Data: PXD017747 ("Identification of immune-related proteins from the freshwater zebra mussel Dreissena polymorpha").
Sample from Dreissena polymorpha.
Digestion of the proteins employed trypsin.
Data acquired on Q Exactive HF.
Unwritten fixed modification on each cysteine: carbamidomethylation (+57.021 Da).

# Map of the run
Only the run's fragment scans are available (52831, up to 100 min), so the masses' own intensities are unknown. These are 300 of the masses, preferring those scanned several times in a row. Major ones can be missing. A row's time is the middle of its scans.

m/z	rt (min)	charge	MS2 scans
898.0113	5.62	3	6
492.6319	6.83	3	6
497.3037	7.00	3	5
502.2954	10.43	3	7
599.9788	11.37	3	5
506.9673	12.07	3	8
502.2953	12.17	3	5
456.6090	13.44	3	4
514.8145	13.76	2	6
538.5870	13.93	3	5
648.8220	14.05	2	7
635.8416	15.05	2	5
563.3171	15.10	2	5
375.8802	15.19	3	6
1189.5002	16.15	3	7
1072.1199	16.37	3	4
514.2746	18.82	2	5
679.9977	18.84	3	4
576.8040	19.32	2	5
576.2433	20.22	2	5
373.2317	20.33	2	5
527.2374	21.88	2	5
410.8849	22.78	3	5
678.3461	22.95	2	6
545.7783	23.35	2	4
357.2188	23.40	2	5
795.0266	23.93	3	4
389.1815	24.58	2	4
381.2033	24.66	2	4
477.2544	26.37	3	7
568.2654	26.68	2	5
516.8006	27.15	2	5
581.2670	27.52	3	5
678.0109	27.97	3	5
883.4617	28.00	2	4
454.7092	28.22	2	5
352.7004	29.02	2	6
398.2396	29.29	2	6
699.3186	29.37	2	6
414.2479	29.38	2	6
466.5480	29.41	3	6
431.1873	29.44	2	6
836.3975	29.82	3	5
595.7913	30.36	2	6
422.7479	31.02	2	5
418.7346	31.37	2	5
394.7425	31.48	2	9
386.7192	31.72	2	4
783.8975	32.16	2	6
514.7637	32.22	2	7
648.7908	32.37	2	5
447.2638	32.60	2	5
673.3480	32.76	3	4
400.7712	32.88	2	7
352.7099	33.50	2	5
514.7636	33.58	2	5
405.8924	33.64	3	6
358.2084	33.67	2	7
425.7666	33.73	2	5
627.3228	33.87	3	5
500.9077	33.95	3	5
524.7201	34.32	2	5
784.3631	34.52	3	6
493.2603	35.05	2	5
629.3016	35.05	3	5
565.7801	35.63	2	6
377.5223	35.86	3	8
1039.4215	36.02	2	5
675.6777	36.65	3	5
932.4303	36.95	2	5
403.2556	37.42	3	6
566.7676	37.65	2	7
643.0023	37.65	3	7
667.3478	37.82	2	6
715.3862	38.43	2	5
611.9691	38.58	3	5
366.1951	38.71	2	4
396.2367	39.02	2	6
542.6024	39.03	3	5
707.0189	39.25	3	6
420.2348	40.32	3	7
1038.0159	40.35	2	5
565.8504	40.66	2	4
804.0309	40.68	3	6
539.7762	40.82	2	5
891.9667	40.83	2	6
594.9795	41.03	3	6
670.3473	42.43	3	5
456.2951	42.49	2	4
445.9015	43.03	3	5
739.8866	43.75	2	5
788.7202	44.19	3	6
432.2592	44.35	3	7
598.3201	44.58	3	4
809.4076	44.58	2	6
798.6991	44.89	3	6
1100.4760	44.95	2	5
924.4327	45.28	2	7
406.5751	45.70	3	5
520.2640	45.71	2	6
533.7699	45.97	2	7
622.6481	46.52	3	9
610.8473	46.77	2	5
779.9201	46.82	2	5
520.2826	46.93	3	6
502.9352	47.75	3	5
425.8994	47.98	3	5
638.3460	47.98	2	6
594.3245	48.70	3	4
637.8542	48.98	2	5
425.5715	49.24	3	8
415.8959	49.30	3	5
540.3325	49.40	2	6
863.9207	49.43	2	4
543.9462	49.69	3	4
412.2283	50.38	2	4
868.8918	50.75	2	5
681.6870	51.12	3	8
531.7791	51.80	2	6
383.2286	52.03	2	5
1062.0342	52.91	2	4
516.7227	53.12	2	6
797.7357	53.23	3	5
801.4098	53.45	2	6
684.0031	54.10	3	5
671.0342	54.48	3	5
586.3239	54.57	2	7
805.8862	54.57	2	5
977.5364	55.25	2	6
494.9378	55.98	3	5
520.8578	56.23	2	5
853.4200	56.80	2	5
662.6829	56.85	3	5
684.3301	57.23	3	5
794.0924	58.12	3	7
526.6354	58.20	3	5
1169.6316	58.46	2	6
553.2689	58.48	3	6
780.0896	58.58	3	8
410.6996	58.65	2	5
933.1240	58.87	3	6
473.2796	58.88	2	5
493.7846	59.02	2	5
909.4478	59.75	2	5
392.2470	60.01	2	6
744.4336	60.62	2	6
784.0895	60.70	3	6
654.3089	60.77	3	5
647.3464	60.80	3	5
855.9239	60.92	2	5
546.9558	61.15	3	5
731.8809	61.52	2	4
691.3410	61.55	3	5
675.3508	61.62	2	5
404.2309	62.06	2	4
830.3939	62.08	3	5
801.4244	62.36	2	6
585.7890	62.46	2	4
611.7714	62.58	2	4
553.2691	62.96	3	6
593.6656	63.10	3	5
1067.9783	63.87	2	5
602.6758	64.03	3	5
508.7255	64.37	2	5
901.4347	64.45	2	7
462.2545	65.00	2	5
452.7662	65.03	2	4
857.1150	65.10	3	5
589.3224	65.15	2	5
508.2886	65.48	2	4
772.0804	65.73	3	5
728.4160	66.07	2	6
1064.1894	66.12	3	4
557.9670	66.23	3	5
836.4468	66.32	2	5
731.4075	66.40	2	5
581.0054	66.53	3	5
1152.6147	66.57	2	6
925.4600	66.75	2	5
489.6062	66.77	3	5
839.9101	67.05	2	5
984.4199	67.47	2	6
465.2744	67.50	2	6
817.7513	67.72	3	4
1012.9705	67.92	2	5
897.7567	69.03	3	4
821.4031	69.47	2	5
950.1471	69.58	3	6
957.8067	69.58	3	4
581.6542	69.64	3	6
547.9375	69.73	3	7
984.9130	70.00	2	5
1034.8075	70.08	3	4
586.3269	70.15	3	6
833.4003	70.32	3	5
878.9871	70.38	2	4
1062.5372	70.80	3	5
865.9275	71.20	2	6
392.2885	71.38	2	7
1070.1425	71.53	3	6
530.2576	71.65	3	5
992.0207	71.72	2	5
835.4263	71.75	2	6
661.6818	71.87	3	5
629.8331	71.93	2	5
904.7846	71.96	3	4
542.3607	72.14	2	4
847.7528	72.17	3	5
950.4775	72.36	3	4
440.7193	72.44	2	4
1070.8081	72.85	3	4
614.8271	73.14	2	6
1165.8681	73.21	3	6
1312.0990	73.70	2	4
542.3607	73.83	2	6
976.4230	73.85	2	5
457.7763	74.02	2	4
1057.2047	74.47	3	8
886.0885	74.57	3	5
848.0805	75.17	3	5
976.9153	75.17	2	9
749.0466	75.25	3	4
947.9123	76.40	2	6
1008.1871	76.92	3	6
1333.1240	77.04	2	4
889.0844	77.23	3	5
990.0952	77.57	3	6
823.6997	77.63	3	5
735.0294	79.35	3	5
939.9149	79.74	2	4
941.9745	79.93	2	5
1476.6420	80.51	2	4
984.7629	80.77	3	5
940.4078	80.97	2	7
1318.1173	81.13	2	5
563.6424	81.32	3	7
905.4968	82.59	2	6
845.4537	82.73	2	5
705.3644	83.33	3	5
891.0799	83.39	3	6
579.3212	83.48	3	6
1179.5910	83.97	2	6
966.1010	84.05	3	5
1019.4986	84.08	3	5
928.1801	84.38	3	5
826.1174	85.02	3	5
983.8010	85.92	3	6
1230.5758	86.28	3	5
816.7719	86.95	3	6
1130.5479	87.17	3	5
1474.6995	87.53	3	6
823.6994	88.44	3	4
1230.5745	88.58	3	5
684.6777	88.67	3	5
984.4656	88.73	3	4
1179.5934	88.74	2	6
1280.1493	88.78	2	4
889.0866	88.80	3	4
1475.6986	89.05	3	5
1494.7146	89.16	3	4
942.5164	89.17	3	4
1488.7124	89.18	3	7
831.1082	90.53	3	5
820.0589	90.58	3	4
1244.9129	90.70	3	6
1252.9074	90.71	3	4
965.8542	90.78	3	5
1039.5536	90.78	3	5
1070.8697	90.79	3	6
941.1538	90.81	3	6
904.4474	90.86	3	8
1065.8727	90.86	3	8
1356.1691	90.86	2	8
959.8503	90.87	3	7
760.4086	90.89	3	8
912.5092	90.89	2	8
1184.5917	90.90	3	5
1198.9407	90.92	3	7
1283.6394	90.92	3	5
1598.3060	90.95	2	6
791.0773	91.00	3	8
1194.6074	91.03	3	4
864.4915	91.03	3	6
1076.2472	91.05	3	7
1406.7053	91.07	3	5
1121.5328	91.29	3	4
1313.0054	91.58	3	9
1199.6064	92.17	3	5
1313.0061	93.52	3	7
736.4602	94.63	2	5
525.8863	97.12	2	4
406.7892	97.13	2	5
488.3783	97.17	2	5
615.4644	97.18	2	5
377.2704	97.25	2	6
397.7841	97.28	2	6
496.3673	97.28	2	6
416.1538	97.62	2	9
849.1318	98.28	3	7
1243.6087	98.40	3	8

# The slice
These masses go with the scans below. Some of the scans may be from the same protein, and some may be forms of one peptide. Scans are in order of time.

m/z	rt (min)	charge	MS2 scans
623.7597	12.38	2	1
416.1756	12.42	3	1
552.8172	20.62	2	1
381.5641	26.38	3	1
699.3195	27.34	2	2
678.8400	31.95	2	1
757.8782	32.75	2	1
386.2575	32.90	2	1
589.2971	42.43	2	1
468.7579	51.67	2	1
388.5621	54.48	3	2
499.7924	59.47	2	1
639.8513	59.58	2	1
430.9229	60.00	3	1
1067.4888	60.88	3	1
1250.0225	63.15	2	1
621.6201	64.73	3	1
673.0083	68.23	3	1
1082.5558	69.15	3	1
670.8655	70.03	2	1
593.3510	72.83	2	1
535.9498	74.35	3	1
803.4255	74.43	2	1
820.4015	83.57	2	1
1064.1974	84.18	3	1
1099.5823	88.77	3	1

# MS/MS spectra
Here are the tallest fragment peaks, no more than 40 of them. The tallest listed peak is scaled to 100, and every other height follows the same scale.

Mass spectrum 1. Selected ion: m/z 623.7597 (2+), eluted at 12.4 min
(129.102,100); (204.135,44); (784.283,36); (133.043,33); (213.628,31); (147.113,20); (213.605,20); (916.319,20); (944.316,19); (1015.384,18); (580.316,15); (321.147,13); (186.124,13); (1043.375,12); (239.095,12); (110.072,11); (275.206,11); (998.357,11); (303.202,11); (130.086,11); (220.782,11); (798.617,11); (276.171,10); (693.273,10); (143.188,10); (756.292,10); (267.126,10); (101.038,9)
Peptide call: RYSCGCCVGK
Probability: 90%
Close rivals: none
Fragment matches:
129.10,y_1-H2O
204.14,y_2
784.28,b_6
133.04,Imm-C(cam)
147.11,y_1
916.32,a_7
944.32,b_7
1015.38,a_8
186.12,y_2-H2O
1043.38,b_8
303.20,y_3
130.09,y_1-NH3
756.29,a_6

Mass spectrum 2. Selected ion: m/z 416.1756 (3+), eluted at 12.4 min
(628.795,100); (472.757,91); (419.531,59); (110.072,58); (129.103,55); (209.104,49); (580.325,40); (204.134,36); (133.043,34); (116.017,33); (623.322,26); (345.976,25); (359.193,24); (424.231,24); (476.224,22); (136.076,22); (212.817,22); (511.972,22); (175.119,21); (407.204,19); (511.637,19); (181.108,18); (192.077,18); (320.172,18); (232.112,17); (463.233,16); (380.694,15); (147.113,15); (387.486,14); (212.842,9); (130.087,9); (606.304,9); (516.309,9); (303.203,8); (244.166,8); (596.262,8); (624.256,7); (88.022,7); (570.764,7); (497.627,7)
The same neutral mass as scan 1, at another charge and at about the same time. The peaks in common include scan 1's y_1, y_2 and y_3.
Peptide call: RYSCGCCVGK
Probability: 90%
Close rivals: none
Fragment matches:
129.10,y_1-H2O
204.13,y_2
133.04,Imm-C(cam)
136.08,Imm-Y
407.20,b_3
320.17,b_2
463.23,y_4
147.11,y_1
130.09,y_1-NH3
303.20,y_3
596.26,a_5
624.26,b_5

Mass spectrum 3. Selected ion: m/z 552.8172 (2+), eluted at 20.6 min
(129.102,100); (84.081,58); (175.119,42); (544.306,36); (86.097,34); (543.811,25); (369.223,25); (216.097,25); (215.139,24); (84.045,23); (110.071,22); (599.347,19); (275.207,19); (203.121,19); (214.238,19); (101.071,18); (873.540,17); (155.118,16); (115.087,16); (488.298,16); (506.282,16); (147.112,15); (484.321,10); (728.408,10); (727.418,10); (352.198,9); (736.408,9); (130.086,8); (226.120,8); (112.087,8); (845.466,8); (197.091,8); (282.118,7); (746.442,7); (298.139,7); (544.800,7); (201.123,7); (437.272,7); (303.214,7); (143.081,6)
Peptide call: EISLRHPPR
Probability: 95%
Close rivals: none
Fragment matches:
175.12,y_1
544.31,parent-NH3(2+)
86.10,Imm-L/I
543.81,parent-H2O(2+)
369.22,y_3
215.14,a_2
84.05,Imm-E-H2O
110.07,Imm-H
599.35,b_5
488.30,y_8(2+)
506.28,y_4
352.20,y_3-NH3
736.41,b_6
112.09,Imm-R-NH3
845.47,y_7-NH3

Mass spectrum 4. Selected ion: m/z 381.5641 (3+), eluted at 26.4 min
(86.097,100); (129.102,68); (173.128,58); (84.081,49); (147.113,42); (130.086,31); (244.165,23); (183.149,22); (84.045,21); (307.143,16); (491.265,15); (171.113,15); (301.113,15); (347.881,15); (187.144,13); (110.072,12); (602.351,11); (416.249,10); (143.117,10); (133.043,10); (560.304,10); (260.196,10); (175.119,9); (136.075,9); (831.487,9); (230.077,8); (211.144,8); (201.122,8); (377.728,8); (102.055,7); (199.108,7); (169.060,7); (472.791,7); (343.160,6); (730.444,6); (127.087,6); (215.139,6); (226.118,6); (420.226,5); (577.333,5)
Peptide call: TPLTKDQVIK
Probability: 99%
Close rivals: none
Fragment matches:
86.10,Imm-L/I
129.10,y_1-H2O
84.08,Imm-K-NH3
147.11,y_1
130.09,y_1-NH3
244.17,y_4(2+)
84.05,Imm-Q-NH3
171.11,a_2
347.88,y_9(3+)
602.35,y_5
416.25,y_7(2+)
260.20,y_2
831.49,y_7
199.11,b_2
472.79,y_8(2+)
343.16,internal DQV
730.44,y_6

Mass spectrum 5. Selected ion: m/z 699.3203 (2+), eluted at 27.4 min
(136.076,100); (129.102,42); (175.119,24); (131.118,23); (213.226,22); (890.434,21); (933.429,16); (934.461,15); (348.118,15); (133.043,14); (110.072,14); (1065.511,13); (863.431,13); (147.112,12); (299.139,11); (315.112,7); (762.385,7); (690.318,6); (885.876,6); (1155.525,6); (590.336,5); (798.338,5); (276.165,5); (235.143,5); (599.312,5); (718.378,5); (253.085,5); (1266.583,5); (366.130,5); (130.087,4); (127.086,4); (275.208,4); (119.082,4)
Peptide call: ATCMATGDKWTR
Probability: 99%
Close rivals: none
Fragment matches:
175.12,y_1
934.46,y_8
133.04,Imm-C(cam)
1065.51,y_9
863.43,y_7
315.11,b_3-H2O
762.39,y_6
690.32,parent-H2O(2+)
590.34,y_4
276.17,y_2

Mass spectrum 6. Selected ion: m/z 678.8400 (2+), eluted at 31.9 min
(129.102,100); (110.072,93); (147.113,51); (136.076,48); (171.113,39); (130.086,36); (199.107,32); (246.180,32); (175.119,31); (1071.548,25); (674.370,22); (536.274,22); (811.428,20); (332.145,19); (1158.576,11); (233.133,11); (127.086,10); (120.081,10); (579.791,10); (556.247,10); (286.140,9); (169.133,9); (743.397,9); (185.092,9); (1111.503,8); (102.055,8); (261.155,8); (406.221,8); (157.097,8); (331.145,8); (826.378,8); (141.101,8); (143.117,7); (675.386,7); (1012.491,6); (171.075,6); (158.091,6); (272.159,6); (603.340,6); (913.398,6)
Peptide call: TPSPYHAVEEVK
Probability: 90%
Close rivals: none
Fragment matches:
129.10,y_1-H2O
110.07,Imm-H
147.11,y_1
136.08,Imm-Y
171.11,a_2
130.09,y_1-NH3
199.11,b_2
246.18,y_2
1071.55,y_9
674.37,y_6
536.27,y_9(2+)
811.43,y_7
1158.58,y_10
579.79,y_10(2+)
556.25,b_10(2+)
286.14,b_3
185.09,internal PS
1111.50,b_10
102.06,Imm-E
406.22,y_7(2+)
157.10,internal PS-CO
603.34,y_5

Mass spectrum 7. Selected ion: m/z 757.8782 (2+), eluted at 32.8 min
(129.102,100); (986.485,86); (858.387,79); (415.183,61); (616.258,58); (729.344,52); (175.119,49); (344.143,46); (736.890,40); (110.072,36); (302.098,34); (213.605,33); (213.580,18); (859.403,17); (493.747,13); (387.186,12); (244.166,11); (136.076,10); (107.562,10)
Peptide call: LDDAIKEIGSCHR via the M+1 peak
Probability: 99%
Close rivals: none
Fragment matches:
986.49,y_8
858.39,y_7
415.18,b_4
616.26,y_5
729.34,y_6
175.12,y_1
344.14,b_3
110.07,Imm-H
302.10,internal DDA
493.75,y_8(2+)
387.19,a_4

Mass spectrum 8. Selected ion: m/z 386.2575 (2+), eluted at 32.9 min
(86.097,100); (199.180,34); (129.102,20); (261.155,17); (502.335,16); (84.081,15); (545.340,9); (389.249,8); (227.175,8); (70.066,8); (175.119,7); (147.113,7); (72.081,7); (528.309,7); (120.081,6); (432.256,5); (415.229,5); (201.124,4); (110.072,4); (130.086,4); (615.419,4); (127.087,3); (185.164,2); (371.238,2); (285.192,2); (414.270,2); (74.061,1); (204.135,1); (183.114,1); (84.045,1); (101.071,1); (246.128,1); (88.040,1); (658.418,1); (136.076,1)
Peptide call: LLIK(+43.01)GGK
Probability: 85%
Close rivals: none
Fragment matches:
86.10,Imm-L/I
199.18,a_2
129.10,y_1-H2O
261.16,y_3
84.08,Imm-K-NH3
545.34,y_5
227.18,b_2
147.11,y_1
528.31,y_5-NH3
432.26,y_4
415.23,y_4-NH3
130.09,y_1-NH3
285.19,internal IK(+43.01)
204.14,y_2
658.42,y_6

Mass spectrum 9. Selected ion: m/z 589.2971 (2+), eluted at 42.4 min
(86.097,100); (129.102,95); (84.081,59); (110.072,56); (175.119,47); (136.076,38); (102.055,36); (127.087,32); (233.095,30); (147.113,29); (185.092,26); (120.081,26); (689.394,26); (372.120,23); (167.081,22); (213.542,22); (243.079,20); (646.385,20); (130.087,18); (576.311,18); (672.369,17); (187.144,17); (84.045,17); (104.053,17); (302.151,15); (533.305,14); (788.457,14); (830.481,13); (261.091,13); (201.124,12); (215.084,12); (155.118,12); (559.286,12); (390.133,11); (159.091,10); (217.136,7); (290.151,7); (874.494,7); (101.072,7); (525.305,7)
Peptide call: EMEVLTK(+43.01)ER
Probability: 90%
Close rivals: none
Fragment matches:
86.10,Imm-L/I
175.12,y_1
102.06,a_1
233.10,a_2
689.39,y_5
372.12,b_3-H2O
243.08,b_2-H2O
576.31,y_4
672.37,y_5-NH3
84.05,Imm-E-H2O
104.05,Imm-M
788.46,y_6
261.09,b_2
559.29,y_4-NH3
390.13,b_3

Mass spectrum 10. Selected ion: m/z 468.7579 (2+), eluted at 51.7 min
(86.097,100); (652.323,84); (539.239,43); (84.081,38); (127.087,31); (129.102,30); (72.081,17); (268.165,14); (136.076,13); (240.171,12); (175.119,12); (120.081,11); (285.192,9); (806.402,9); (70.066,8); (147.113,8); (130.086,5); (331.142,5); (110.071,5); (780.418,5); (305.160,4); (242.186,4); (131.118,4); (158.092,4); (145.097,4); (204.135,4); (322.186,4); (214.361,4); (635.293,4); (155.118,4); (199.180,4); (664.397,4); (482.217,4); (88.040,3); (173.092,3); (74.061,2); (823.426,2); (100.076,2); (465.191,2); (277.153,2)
Peptide call: LK(+43.01)LGCFR
Probability: 70%
Close rivals: IK(+43.01)IGCFR (confidence 15%); (+43.01)-LKLGCFR (confidence 5%)
Fragment matches, assuming the first:
86.10,Imm-L/I
652.32,y_5
539.24,y_4
268.17,b_2-NH3
175.12,y_1
120.08,Imm-F
285.19,b_2
806.40,y_6-NH3
331.14,internal LGC
305.16,y_2-NH3
158.09,y_1-NH3
322.19,y_2
635.29,y_5-NH3
482.22,y_3
823.43,y_6
465.19,y_3-NH3

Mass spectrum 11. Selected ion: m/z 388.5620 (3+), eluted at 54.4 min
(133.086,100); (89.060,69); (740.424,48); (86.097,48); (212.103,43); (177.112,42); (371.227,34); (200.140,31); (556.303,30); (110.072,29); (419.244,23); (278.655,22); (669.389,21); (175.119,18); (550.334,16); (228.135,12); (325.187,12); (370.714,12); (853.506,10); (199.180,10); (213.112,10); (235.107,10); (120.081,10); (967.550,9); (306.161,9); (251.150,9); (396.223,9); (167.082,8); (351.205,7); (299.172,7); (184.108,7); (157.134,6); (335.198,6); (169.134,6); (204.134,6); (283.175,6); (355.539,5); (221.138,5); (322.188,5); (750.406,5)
Peptide call: VPNIAIHLMR
Probability: 99%
Close rivals: none
Fragment matches:
740.42,y_6
86.10,Imm-L/I
556.30,y_4
110.07,Imm-H
419.24,y_3
278.66,y_4(2+)
669.39,y_5
175.12,y_1
325.19,internal PNI
370.71,y_6(2+)
853.51,y_7
967.55,y_8
306.16,y_2
396.22,internal PNIA
299.17,internal NIA
335.20,y_5(2+)
169.13,a_2
283.18,a_3
355.54,y_9(3+)
322.19,internal AIH

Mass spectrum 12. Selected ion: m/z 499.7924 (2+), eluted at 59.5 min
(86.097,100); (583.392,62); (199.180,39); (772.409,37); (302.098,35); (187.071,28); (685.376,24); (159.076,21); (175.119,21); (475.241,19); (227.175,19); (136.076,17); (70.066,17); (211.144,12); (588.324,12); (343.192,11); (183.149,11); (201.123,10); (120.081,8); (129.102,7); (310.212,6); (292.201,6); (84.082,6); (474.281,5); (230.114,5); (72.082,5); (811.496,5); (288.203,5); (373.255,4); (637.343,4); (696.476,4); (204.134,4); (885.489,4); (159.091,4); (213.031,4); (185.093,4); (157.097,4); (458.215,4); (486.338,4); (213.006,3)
Peptide call: ILSPIWNR
Probability: 99%
Close rivals: none
Fragment matches:
86.10,Imm-L/I
199.18,a_2
772.41,y_6
685.38,y_5
175.12,y_1
475.24,y_3
227.18,b_2
70.07,Imm-P
211.14,internal PI
588.32,y_4
343.19,y_5(2+)
183.15,internal PI-CO
201.12,internal LS
885.49,y_7
159.09,Imm-W
185.09,internal SP
157.10,internal SP-CO
458.22,y_3-NH3

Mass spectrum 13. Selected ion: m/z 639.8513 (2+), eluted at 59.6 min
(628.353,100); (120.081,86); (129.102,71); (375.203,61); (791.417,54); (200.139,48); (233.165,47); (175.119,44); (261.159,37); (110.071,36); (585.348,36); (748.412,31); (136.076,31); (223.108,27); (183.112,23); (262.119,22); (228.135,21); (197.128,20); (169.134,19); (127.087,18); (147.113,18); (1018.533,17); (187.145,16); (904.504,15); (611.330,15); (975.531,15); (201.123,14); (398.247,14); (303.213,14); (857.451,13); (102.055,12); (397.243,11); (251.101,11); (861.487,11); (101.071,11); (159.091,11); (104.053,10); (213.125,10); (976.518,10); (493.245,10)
Peptide call: LFNIYPQK(+43.01)GR
Probability: 90%
Close rivals: none
Fragment matches:
628.35,y_5
120.08,Imm-F
375.20,b_3
791.42,y_6
200.14,internal NI-CO
233.17,a_2
175.12,y_1
261.16,b_2
748.41,b_6
136.08,Imm-Y
262.12,internal FN
228.14,internal NI
1018.53,y_8
904.50,y_7
611.33,y_5-NH3
101.07,Imm-Q

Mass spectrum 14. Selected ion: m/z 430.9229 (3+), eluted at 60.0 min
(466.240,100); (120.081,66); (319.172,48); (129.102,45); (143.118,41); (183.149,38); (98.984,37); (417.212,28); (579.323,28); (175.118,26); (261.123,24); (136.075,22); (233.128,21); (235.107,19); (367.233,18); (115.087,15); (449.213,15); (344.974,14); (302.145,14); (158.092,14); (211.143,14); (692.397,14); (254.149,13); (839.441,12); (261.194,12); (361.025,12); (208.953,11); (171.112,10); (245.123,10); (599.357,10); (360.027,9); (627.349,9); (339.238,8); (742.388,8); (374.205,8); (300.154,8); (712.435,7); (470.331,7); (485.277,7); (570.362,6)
Peptide call: IKPIPYIFGSR
Probability: 98%
Close rivals: none
Fragment matches:
466.24,y_4
120.08,Imm-F
319.17,y_3
183.15,internal PI-CO
579.32,y_5
175.12,y_1
261.12,internal PY
136.08,Imm-Y
233.13,internal PY-CO
449.21,y_4-NH3
302.15,y_3-NH3
158.09,y_1-NH3
211.14,internal PI
839.44,y_7
245.12,y_2-NH3
339.24,b_3
742.39,y_6
374.21,internal IPY
712.44,b_6

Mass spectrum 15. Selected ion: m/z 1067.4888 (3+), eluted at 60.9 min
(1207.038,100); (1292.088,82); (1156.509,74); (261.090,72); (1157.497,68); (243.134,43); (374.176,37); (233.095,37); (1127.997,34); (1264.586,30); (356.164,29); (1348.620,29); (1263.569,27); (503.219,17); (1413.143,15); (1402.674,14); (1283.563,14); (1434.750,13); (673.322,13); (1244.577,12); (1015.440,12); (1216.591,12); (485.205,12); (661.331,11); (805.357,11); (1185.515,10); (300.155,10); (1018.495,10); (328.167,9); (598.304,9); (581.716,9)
Peptide call: EMIELGITGPEAHEM(+15.99)CRPEEVEGEAVNR via the M+2 peak
Probability: 65%
Close rivals: EMIELGITGPEAHEMCRP(+15.99)EEVEGEAVNR via the M+2 peak (confidence 20%)
These differ only in where the modification sits.
Fragment matches, assuming the first:
1207.04,y_21(2+)
1292.09,y_23(2+)
1156.51,y_20(2+)
261.09,b_2
243.13,internal IE
374.18,b_3
233.10,a_2
1128.00,y_19(2+)
356.16,b_3-H2O
1348.62,y_24(2+)
1263.57,y_22(2+)
503.22,b_4
1413.14,y_25(2+)
1283.56,y_23-NH3(2+)
673.32,b_6
485.21,b_4-H2O
300.16,internal ELG

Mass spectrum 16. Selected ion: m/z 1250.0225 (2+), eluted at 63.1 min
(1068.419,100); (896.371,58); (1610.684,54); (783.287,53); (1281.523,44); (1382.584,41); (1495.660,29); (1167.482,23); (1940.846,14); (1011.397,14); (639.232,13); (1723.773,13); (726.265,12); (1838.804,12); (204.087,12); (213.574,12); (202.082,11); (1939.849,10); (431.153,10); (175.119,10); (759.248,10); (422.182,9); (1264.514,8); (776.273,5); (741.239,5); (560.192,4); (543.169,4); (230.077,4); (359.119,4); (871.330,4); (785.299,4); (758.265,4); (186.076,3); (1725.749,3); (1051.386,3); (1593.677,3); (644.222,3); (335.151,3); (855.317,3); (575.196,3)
Peptide call: SNNDETDIDLTNVGDIGSGCSCR
Probability: 99%
Close rivals: none
Fragment matches:
1068.42,y_10
896.37,y_8
1610.68,y_15
783.29,y_7
1281.52,y_12
1382.58,y_13
1495.66,y_14
1167.48,y_11
1940.85,y_18 M+1
1011.40,y_9
639.23,y_5
1723.77,y_16
726.27,y_6
1838.80,y_17
202.08,b_2
1939.85,y_18
431.15,b_4
175.12,y_1
759.25,b_7-NH3
422.18,y_3
1264.51,y_12-NH3
776.27,b_7
560.19,b_5
543.17,b_5-NH3
230.08,internal ND
359.12,internal NDE
758.27,b_7-H2O
1051.39,y_10-NH3
1593.68,y_15-NH3
644.22,b_6-NH3
335.15,y_2

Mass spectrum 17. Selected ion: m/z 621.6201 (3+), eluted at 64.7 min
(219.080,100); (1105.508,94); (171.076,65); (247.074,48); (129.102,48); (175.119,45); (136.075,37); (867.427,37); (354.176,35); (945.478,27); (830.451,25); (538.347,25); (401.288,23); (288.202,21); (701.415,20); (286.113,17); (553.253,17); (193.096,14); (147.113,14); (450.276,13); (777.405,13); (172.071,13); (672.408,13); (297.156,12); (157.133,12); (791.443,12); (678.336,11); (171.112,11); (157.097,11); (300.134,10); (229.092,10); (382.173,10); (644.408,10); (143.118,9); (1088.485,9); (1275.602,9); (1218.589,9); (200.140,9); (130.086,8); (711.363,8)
Peptide call: DMLGGNGICDEYHIIR
Probability: 99%
Close rivals: none
Fragment matches:
219.08,a_2
1105.51,y_8
247.07,b_2
175.12,y_1
136.08,Imm-Y
945.48,y_7
830.45,y_6
538.35,y_4
401.29,y_3
288.20,y_2
701.42,y_5
286.11,internal GGNG
553.25,y_8(2+)
172.07,internal GN
171.11,internal LG
229.09,internal GGN
143.12,internal LG-CO
1088.49,y_8-NH3
1275.60,y_10
1218.59,y_9

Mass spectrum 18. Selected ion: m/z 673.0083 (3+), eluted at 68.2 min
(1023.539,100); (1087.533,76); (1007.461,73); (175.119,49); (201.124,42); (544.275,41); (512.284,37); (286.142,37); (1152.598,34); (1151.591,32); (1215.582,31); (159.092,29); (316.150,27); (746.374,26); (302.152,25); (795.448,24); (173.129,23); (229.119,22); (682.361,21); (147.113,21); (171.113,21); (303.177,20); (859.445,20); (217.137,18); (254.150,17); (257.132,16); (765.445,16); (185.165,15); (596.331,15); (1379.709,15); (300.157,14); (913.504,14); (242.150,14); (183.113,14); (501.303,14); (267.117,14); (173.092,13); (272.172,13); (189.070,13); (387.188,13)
Peptide call: LGMATVDIGAPMLSM(+15.99)HSIR via the M+1 peak
Probability: 90%
Close rivals: none
Fragment matches:
1023.54,y_9-CH4SO
1087.53,y_9
175.12,y_1
544.28,y_9(2+)
512.28,y_4
286.14,internal DIG
1152.60,y_11-CH4SO M+1
1151.59,y_11-CH4SO
1215.58,y_11
316.15,internal TVD
746.37,y_6
302.15,b_3
795.45,y_7-CH4SO
682.36,y_6-CH4SO
171.11,b_2
859.45,y_7
1379.71,y_13-CH4SO
242.15,internal IGA
387.19,internal ATVD

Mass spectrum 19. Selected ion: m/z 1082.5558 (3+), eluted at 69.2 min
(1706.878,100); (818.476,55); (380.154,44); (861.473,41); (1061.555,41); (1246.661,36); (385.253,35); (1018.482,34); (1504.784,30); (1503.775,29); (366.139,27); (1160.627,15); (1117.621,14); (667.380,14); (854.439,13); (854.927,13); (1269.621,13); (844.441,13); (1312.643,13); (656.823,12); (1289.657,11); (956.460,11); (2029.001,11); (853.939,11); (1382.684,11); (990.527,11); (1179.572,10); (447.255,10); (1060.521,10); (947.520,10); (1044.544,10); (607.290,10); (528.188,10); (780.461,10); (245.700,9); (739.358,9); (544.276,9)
Peptide call: unknown

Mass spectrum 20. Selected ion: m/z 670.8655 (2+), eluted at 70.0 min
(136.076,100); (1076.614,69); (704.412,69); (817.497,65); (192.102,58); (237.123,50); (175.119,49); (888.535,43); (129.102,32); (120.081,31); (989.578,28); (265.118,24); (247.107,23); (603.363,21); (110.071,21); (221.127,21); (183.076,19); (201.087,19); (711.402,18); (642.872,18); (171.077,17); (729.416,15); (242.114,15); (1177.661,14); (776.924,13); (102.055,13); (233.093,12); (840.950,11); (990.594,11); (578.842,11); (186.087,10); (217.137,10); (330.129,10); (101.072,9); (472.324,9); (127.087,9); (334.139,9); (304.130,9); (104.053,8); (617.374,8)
Peptide call: YTSTAITMAILR
Probability: 99%
Close rivals: none
Fragment matches:
136.08,Imm-Y
1076.61,y_10
704.41,y_6
817.50,y_7
237.12,a_2
175.12,y_1
888.54,y_8
989.58,y_9
265.12,b_2
247.11,b_2-H2O
603.36,y_5
1177.66,y_11
233.09,internal TM
472.32,y_4
334.14,b_3-H2O
304.13,internal TMA
104.05,Imm-M

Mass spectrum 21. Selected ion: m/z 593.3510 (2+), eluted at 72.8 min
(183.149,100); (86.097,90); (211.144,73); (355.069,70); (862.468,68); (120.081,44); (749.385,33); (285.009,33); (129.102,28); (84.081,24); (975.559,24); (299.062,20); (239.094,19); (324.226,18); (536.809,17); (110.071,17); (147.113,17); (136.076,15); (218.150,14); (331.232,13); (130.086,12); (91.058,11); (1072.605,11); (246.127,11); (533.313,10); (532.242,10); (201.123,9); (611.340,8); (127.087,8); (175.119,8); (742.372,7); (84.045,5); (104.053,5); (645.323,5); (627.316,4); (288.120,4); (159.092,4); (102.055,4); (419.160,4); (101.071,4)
Peptide call: IPILSEAMLAK
Probability: 99%
Close rivals: none
Fragment matches:
183.15,a_2
86.10,Imm-L/I
211.14,b_2
862.47,y_8
749.39,y_7
129.10,y_1-H2O
84.08,Imm-K-NH3
975.56,y_9
324.23,b_3
536.81,y_10(2+)
147.11,y_1
218.15,y_2
331.23,y_3
130.09,y_1-NH3
1072.61,y_10
533.31,y_5
201.12,y_2-NH3
611.34,internal PILSEA
84.05,Imm-E-H2O
104.05,Imm-M
645.32,y_6-NH3
288.12,internal SEA
102.06,Imm-E
419.16,internal SEAM

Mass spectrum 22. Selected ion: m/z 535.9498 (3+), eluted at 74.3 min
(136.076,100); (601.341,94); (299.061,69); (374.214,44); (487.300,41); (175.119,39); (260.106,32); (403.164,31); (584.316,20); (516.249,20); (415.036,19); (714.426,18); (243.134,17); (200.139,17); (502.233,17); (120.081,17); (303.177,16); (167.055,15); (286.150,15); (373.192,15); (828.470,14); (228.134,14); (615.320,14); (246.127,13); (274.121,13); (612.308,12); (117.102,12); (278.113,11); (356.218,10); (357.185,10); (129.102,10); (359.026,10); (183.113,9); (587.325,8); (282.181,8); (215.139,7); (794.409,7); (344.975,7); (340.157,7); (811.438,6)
Peptide call: VCLELYNINLAQR
Probability: 99%
Close rivals: none
Fragment matches:
136.08,Imm-Y
601.34,y_5
374.21,y_3
487.30,y_4
175.12,y_1
260.11,b_2
403.16,internal CLE
584.32,y_5-NH3
516.25,internal CLEL
714.43,y_6
243.13,internal LE
200.14,internal NI-CO
502.23,b_4
303.18,y_2
286.15,y_2-NH3
373.19,b_3
828.47,y_7
228.13,internal NI
615.32,b_5
246.13,internal CL-CO
274.12,internal CL
278.11,internal YN
356.22,internal LEL
357.19,y_3-NH3
587.33,a_5
215.14,internal LE-CO
811.44,y_7-NH3

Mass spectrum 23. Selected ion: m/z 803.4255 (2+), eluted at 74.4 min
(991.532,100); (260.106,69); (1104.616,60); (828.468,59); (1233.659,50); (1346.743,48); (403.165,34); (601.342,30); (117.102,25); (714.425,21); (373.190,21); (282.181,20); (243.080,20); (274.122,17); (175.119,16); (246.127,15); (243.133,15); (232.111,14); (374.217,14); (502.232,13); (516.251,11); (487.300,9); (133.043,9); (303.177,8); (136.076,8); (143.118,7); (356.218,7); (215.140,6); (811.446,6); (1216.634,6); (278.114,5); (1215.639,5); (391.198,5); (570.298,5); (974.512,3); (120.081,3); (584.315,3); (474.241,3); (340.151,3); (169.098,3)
The same neutral mass as scan 22, at another charge and at about the same time. The peaks in common include scan 22's b_4, y_1, y_2, y_3, y_4, y_5, y_6 and y_7.
Peptide call: VCLELYNINLAQR
Probability: 99%
Close rivals: none
Fragment matches:
991.53,y_8
260.11,b_2
1104.62,y_9
828.47,y_7
1233.66,y_10
1346.74,y_11
403.17,internal CLE
601.34,y_5
714.43,y_6
373.19,b_3
274.12,internal CL
175.12,y_1
246.13,internal CL-CO
243.13,internal LE
232.11,a_2
374.22,y_3
502.23,b_4
516.25,internal CLEL
487.30,y_4
133.04,Imm-C(cam)
303.18,y_2
136.08,Imm-Y
356.22,internal LEL
215.14,internal LE-CO
811.45,y_7-NH3
1216.63,y_10-NH3
278.11,internal YN
1215.64,y_10-H2O
391.20,internal LYN
974.51,y_8-NH3
584.32,y_5-NH3
474.24,a_4

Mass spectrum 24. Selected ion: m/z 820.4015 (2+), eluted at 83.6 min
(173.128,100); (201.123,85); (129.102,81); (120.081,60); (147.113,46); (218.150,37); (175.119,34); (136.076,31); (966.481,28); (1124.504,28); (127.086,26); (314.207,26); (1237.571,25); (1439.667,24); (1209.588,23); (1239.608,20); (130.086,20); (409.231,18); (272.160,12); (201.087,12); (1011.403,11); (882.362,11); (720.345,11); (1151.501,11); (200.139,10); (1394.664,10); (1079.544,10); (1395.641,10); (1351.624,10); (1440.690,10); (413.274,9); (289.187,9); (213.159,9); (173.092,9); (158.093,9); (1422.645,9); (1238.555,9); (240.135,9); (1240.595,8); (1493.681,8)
Peptide call: SIAECLADELINAAK and a sodium ion in place of a proton (+21.982 Da), position not fixed by the fragments
Probability: 90%
Close rivals: none
Fragment matches:
173.13,a_2
201.12,b_2
129.10,y_1-H2O
147.11,y_1
218.15,y_2
966.48,y_9
1124.50,b_10
1237.57,b_11
1439.67,y_13
1239.61,y_11
130.09,y_1-NH3
272.16,b_3
201.09,internal AE
1011.40,b_9
882.36,b_8
720.35,y_13(2+)
200.14,y_2-H2O
1394.66,a_13
1351.62,b_12
289.19,y_3
173.09,internal AE-CO
1422.65,b_13
1493.68,b_14

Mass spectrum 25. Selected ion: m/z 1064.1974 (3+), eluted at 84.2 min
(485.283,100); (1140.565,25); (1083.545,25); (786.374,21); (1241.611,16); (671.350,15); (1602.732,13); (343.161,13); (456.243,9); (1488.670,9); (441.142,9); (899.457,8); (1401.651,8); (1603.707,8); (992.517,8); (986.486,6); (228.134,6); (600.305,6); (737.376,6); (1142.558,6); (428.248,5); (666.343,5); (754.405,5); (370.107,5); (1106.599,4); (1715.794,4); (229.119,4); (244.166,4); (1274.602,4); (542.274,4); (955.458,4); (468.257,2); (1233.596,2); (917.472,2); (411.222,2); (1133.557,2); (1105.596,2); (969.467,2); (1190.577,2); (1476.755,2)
Peptide call: LDNLLNAYTSTVGLINSCTGPSLDADPNVR
Probability: 99%
Close rivals: none
Fragment matches:
485.28,y_4
1140.57,y_11
1083.55,y_10
786.37,y_7
1241.61,y_12
671.35,y_6
1602.73,y_15
343.16,b_3
456.24,b_4
1488.67,y_14
899.46,y_8
1401.65,y_13
986.49,y_9
228.13,internal NL
600.31,y_5
737.38,b_7-NH3
428.25,a_4
666.34,b_6-NH3
754.41,b_7
1715.79,y_16
229.12,b_2
542.27,y_10(2+)
468.26,y_4-NH3
917.47,b_8
969.47,y_9-NH3

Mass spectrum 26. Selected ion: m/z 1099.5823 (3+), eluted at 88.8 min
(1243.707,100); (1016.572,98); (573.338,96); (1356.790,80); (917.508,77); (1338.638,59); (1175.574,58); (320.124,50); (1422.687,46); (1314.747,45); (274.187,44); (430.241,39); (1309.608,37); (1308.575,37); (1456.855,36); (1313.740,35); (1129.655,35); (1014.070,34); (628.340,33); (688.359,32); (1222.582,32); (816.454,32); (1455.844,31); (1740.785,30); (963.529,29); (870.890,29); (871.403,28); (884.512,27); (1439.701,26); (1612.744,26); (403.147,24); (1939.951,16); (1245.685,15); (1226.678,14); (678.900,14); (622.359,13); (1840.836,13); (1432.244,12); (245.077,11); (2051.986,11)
Peptide call: DGFISAAERDIYTGDEVVINIVTKDGIEVR via the M+2 peak
Probability: 90%
Close rivals: none
Fragment matches:
1243.71,y_11
1016.57,y_9
573.34,y_5
1356.79,y_12
917.51,y_8
1338.64,b_12
1175.57,b_11
320.12,b_3
274.19,y_2
1456.86,y_13 M+1
1129.66,y_10
688.36,y_6
816.45,y_7
1455.84,y_13
1740.79,b_16
870.89,b_16(2+)
1439.70,b_13
403.15,internal TGDE
1226.68,y_11-NH3
678.90,y_12(2+)
622.36,y_11(2+)
245.08,internal DE
2051.99,b_19

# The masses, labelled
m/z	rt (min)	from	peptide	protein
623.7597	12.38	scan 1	RYSCGCCVGK	DUF4773 domain-containing protein (A0A9D4DBQ6)
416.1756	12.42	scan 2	RYSCGCCVGK	DUF4773 domain-containing protein (A0A9D4DBQ6)
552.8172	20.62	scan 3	EISLRHPPR	DUF4773 domain-containing protein (A0A9D4DBQ6)
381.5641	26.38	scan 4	TPLTKDQVIK	Proteasome subunit beta (A0A9D3YVR2)
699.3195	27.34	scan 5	ATCMATGDKWTR	Glucose-6-phosphate 1-dehydrogenase (A0A9D4NGH1)
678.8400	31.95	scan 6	TPSPYHAVEEVK	Aspartyl aminopeptidase (A0A9D3YJQ0)
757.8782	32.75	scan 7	LDDAIKEIGSCHR via the M+1 peak	Glucose-6-phosphate 1-dehydrogenase (A0A9D4NGH1)
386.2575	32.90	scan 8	LLIK(+43.01)GGK	dihydropyrimidinase (A0A9D4MVN4)
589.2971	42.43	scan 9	EMEVLTK(+43.01)ER	dihydropyrimidinase (A0A9D4MVN4)
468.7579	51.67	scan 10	LK(+43.01)LGCFR (site uncertain)	DUF4773 domain-containing protein (A0A9D4DBQ6)
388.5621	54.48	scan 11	VPNIAIHLMR	Aspartyl aminopeptidase (A0A9D3YJQ0)
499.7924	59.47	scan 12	ILSPIWNR	Glucose-6-phosphate 1-dehydrogenase (A0A9D4NGH1)
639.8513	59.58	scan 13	LFNIYPQK(+43.01)GR	dihydropyrimidinase (A0A9D4MVN4)
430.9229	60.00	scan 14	IKPIPYIFGSR	Glucose-6-phosphate 1-dehydrogenase (A0A9D4NGH1)
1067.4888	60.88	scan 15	EMIELGITGPEAHEM(+15.99)CRPEEVEGEAVNR via the M+2 peak (site uncertain)	dihydropyrimidinase (A0A9D4MVN4)
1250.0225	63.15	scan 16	SNNDETDIDLTNVGDIGSGCSCR	DUF4773 domain-containing protein (A0A9D4DBQ6)
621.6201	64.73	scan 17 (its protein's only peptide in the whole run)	DMLGGNGICDEYHIIR	glutaryl-CoA dehydrogenase (ETF) (A0A9D4IJW2) (rests on one peptide)
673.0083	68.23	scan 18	LGMATVDIGAPMLSM(+15.99)HSIR via the M+1 peak	Aspartyl aminopeptidase (A0A9D3YJQ0)
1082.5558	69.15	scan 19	not assigned	-
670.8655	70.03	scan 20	YTSTAITMAILR	Aspartyl aminopeptidase (A0A9D3YJQ0)
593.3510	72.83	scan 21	IPILSEAMLAK	DUF4773 domain-containing protein (A0A9D4DBQ6)
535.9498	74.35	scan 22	VCLELYNINLAQR	DUF4773 domain-containing protein (A0A9D4DBQ6)
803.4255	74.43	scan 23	VCLELYNINLAQR	DUF4773 domain-containing protein (A0A9D4DBQ6)
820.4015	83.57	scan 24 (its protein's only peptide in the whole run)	SIAECLADELINAAK plus a sodium ion in place of a proton (+21.982 Da), site not determined	Small ribosomal subunit protein uS7 domain-containing protein (A0A9D4J393) (rests on one peptide)
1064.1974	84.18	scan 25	LDNLLNAYTSTVGLINSCTGPSLDADPNVR	Aspartyl aminopeptidase (A0A9D3YJQ0)
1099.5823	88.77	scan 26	DGFISAAERDIYTGDEVVINIVTKDGIEVR via the M+2 peak	Proteasome subunit beta (A0A9D3YVR2)

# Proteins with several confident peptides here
- Scans 1, 2, 3, 10, 16, 21, 22 and 23: 6 peptides of DUF4773 domain-containing protein (DPMN_181113, A0A9D4DBQ6). These scans cover residues 80-112, 157-165, 179-191 and 212-229 of its 311 residues.
- Scans 4 and 26: 2 peptides of Proteasome subunit beta (DPMN_080736, A0A9D3YVR2). These scans cover residues 184-193 and 197-226 of its 233 residues.
- Scans 5, 7, 12 and 14: 4 peptides of Glucose-6-phosphate 1-dehydrogenase (DPMN_018013, A0A9D4NGH1). These scans cover residues 132-144, 164-175, 229-236 and 487-497 of its 525 residues.
- Scans 6, 11, 18, 20 and 25: 5 peptides of Aspartyl aminopeptidase (DPMN_074403, A0A9D3YJQ0). These scans cover residues 21-32, 155-164, 261-290, 377-388 and 421-439 of its 470 residues.
- Scans 8, 9, 13 and 15: 4 peptides of dihydropyrimidinase (DPMN_006551, A0A9D4MVN4). These scans cover residues 7-13, 141-149, 201-228 and 381-390 of its 574 residues.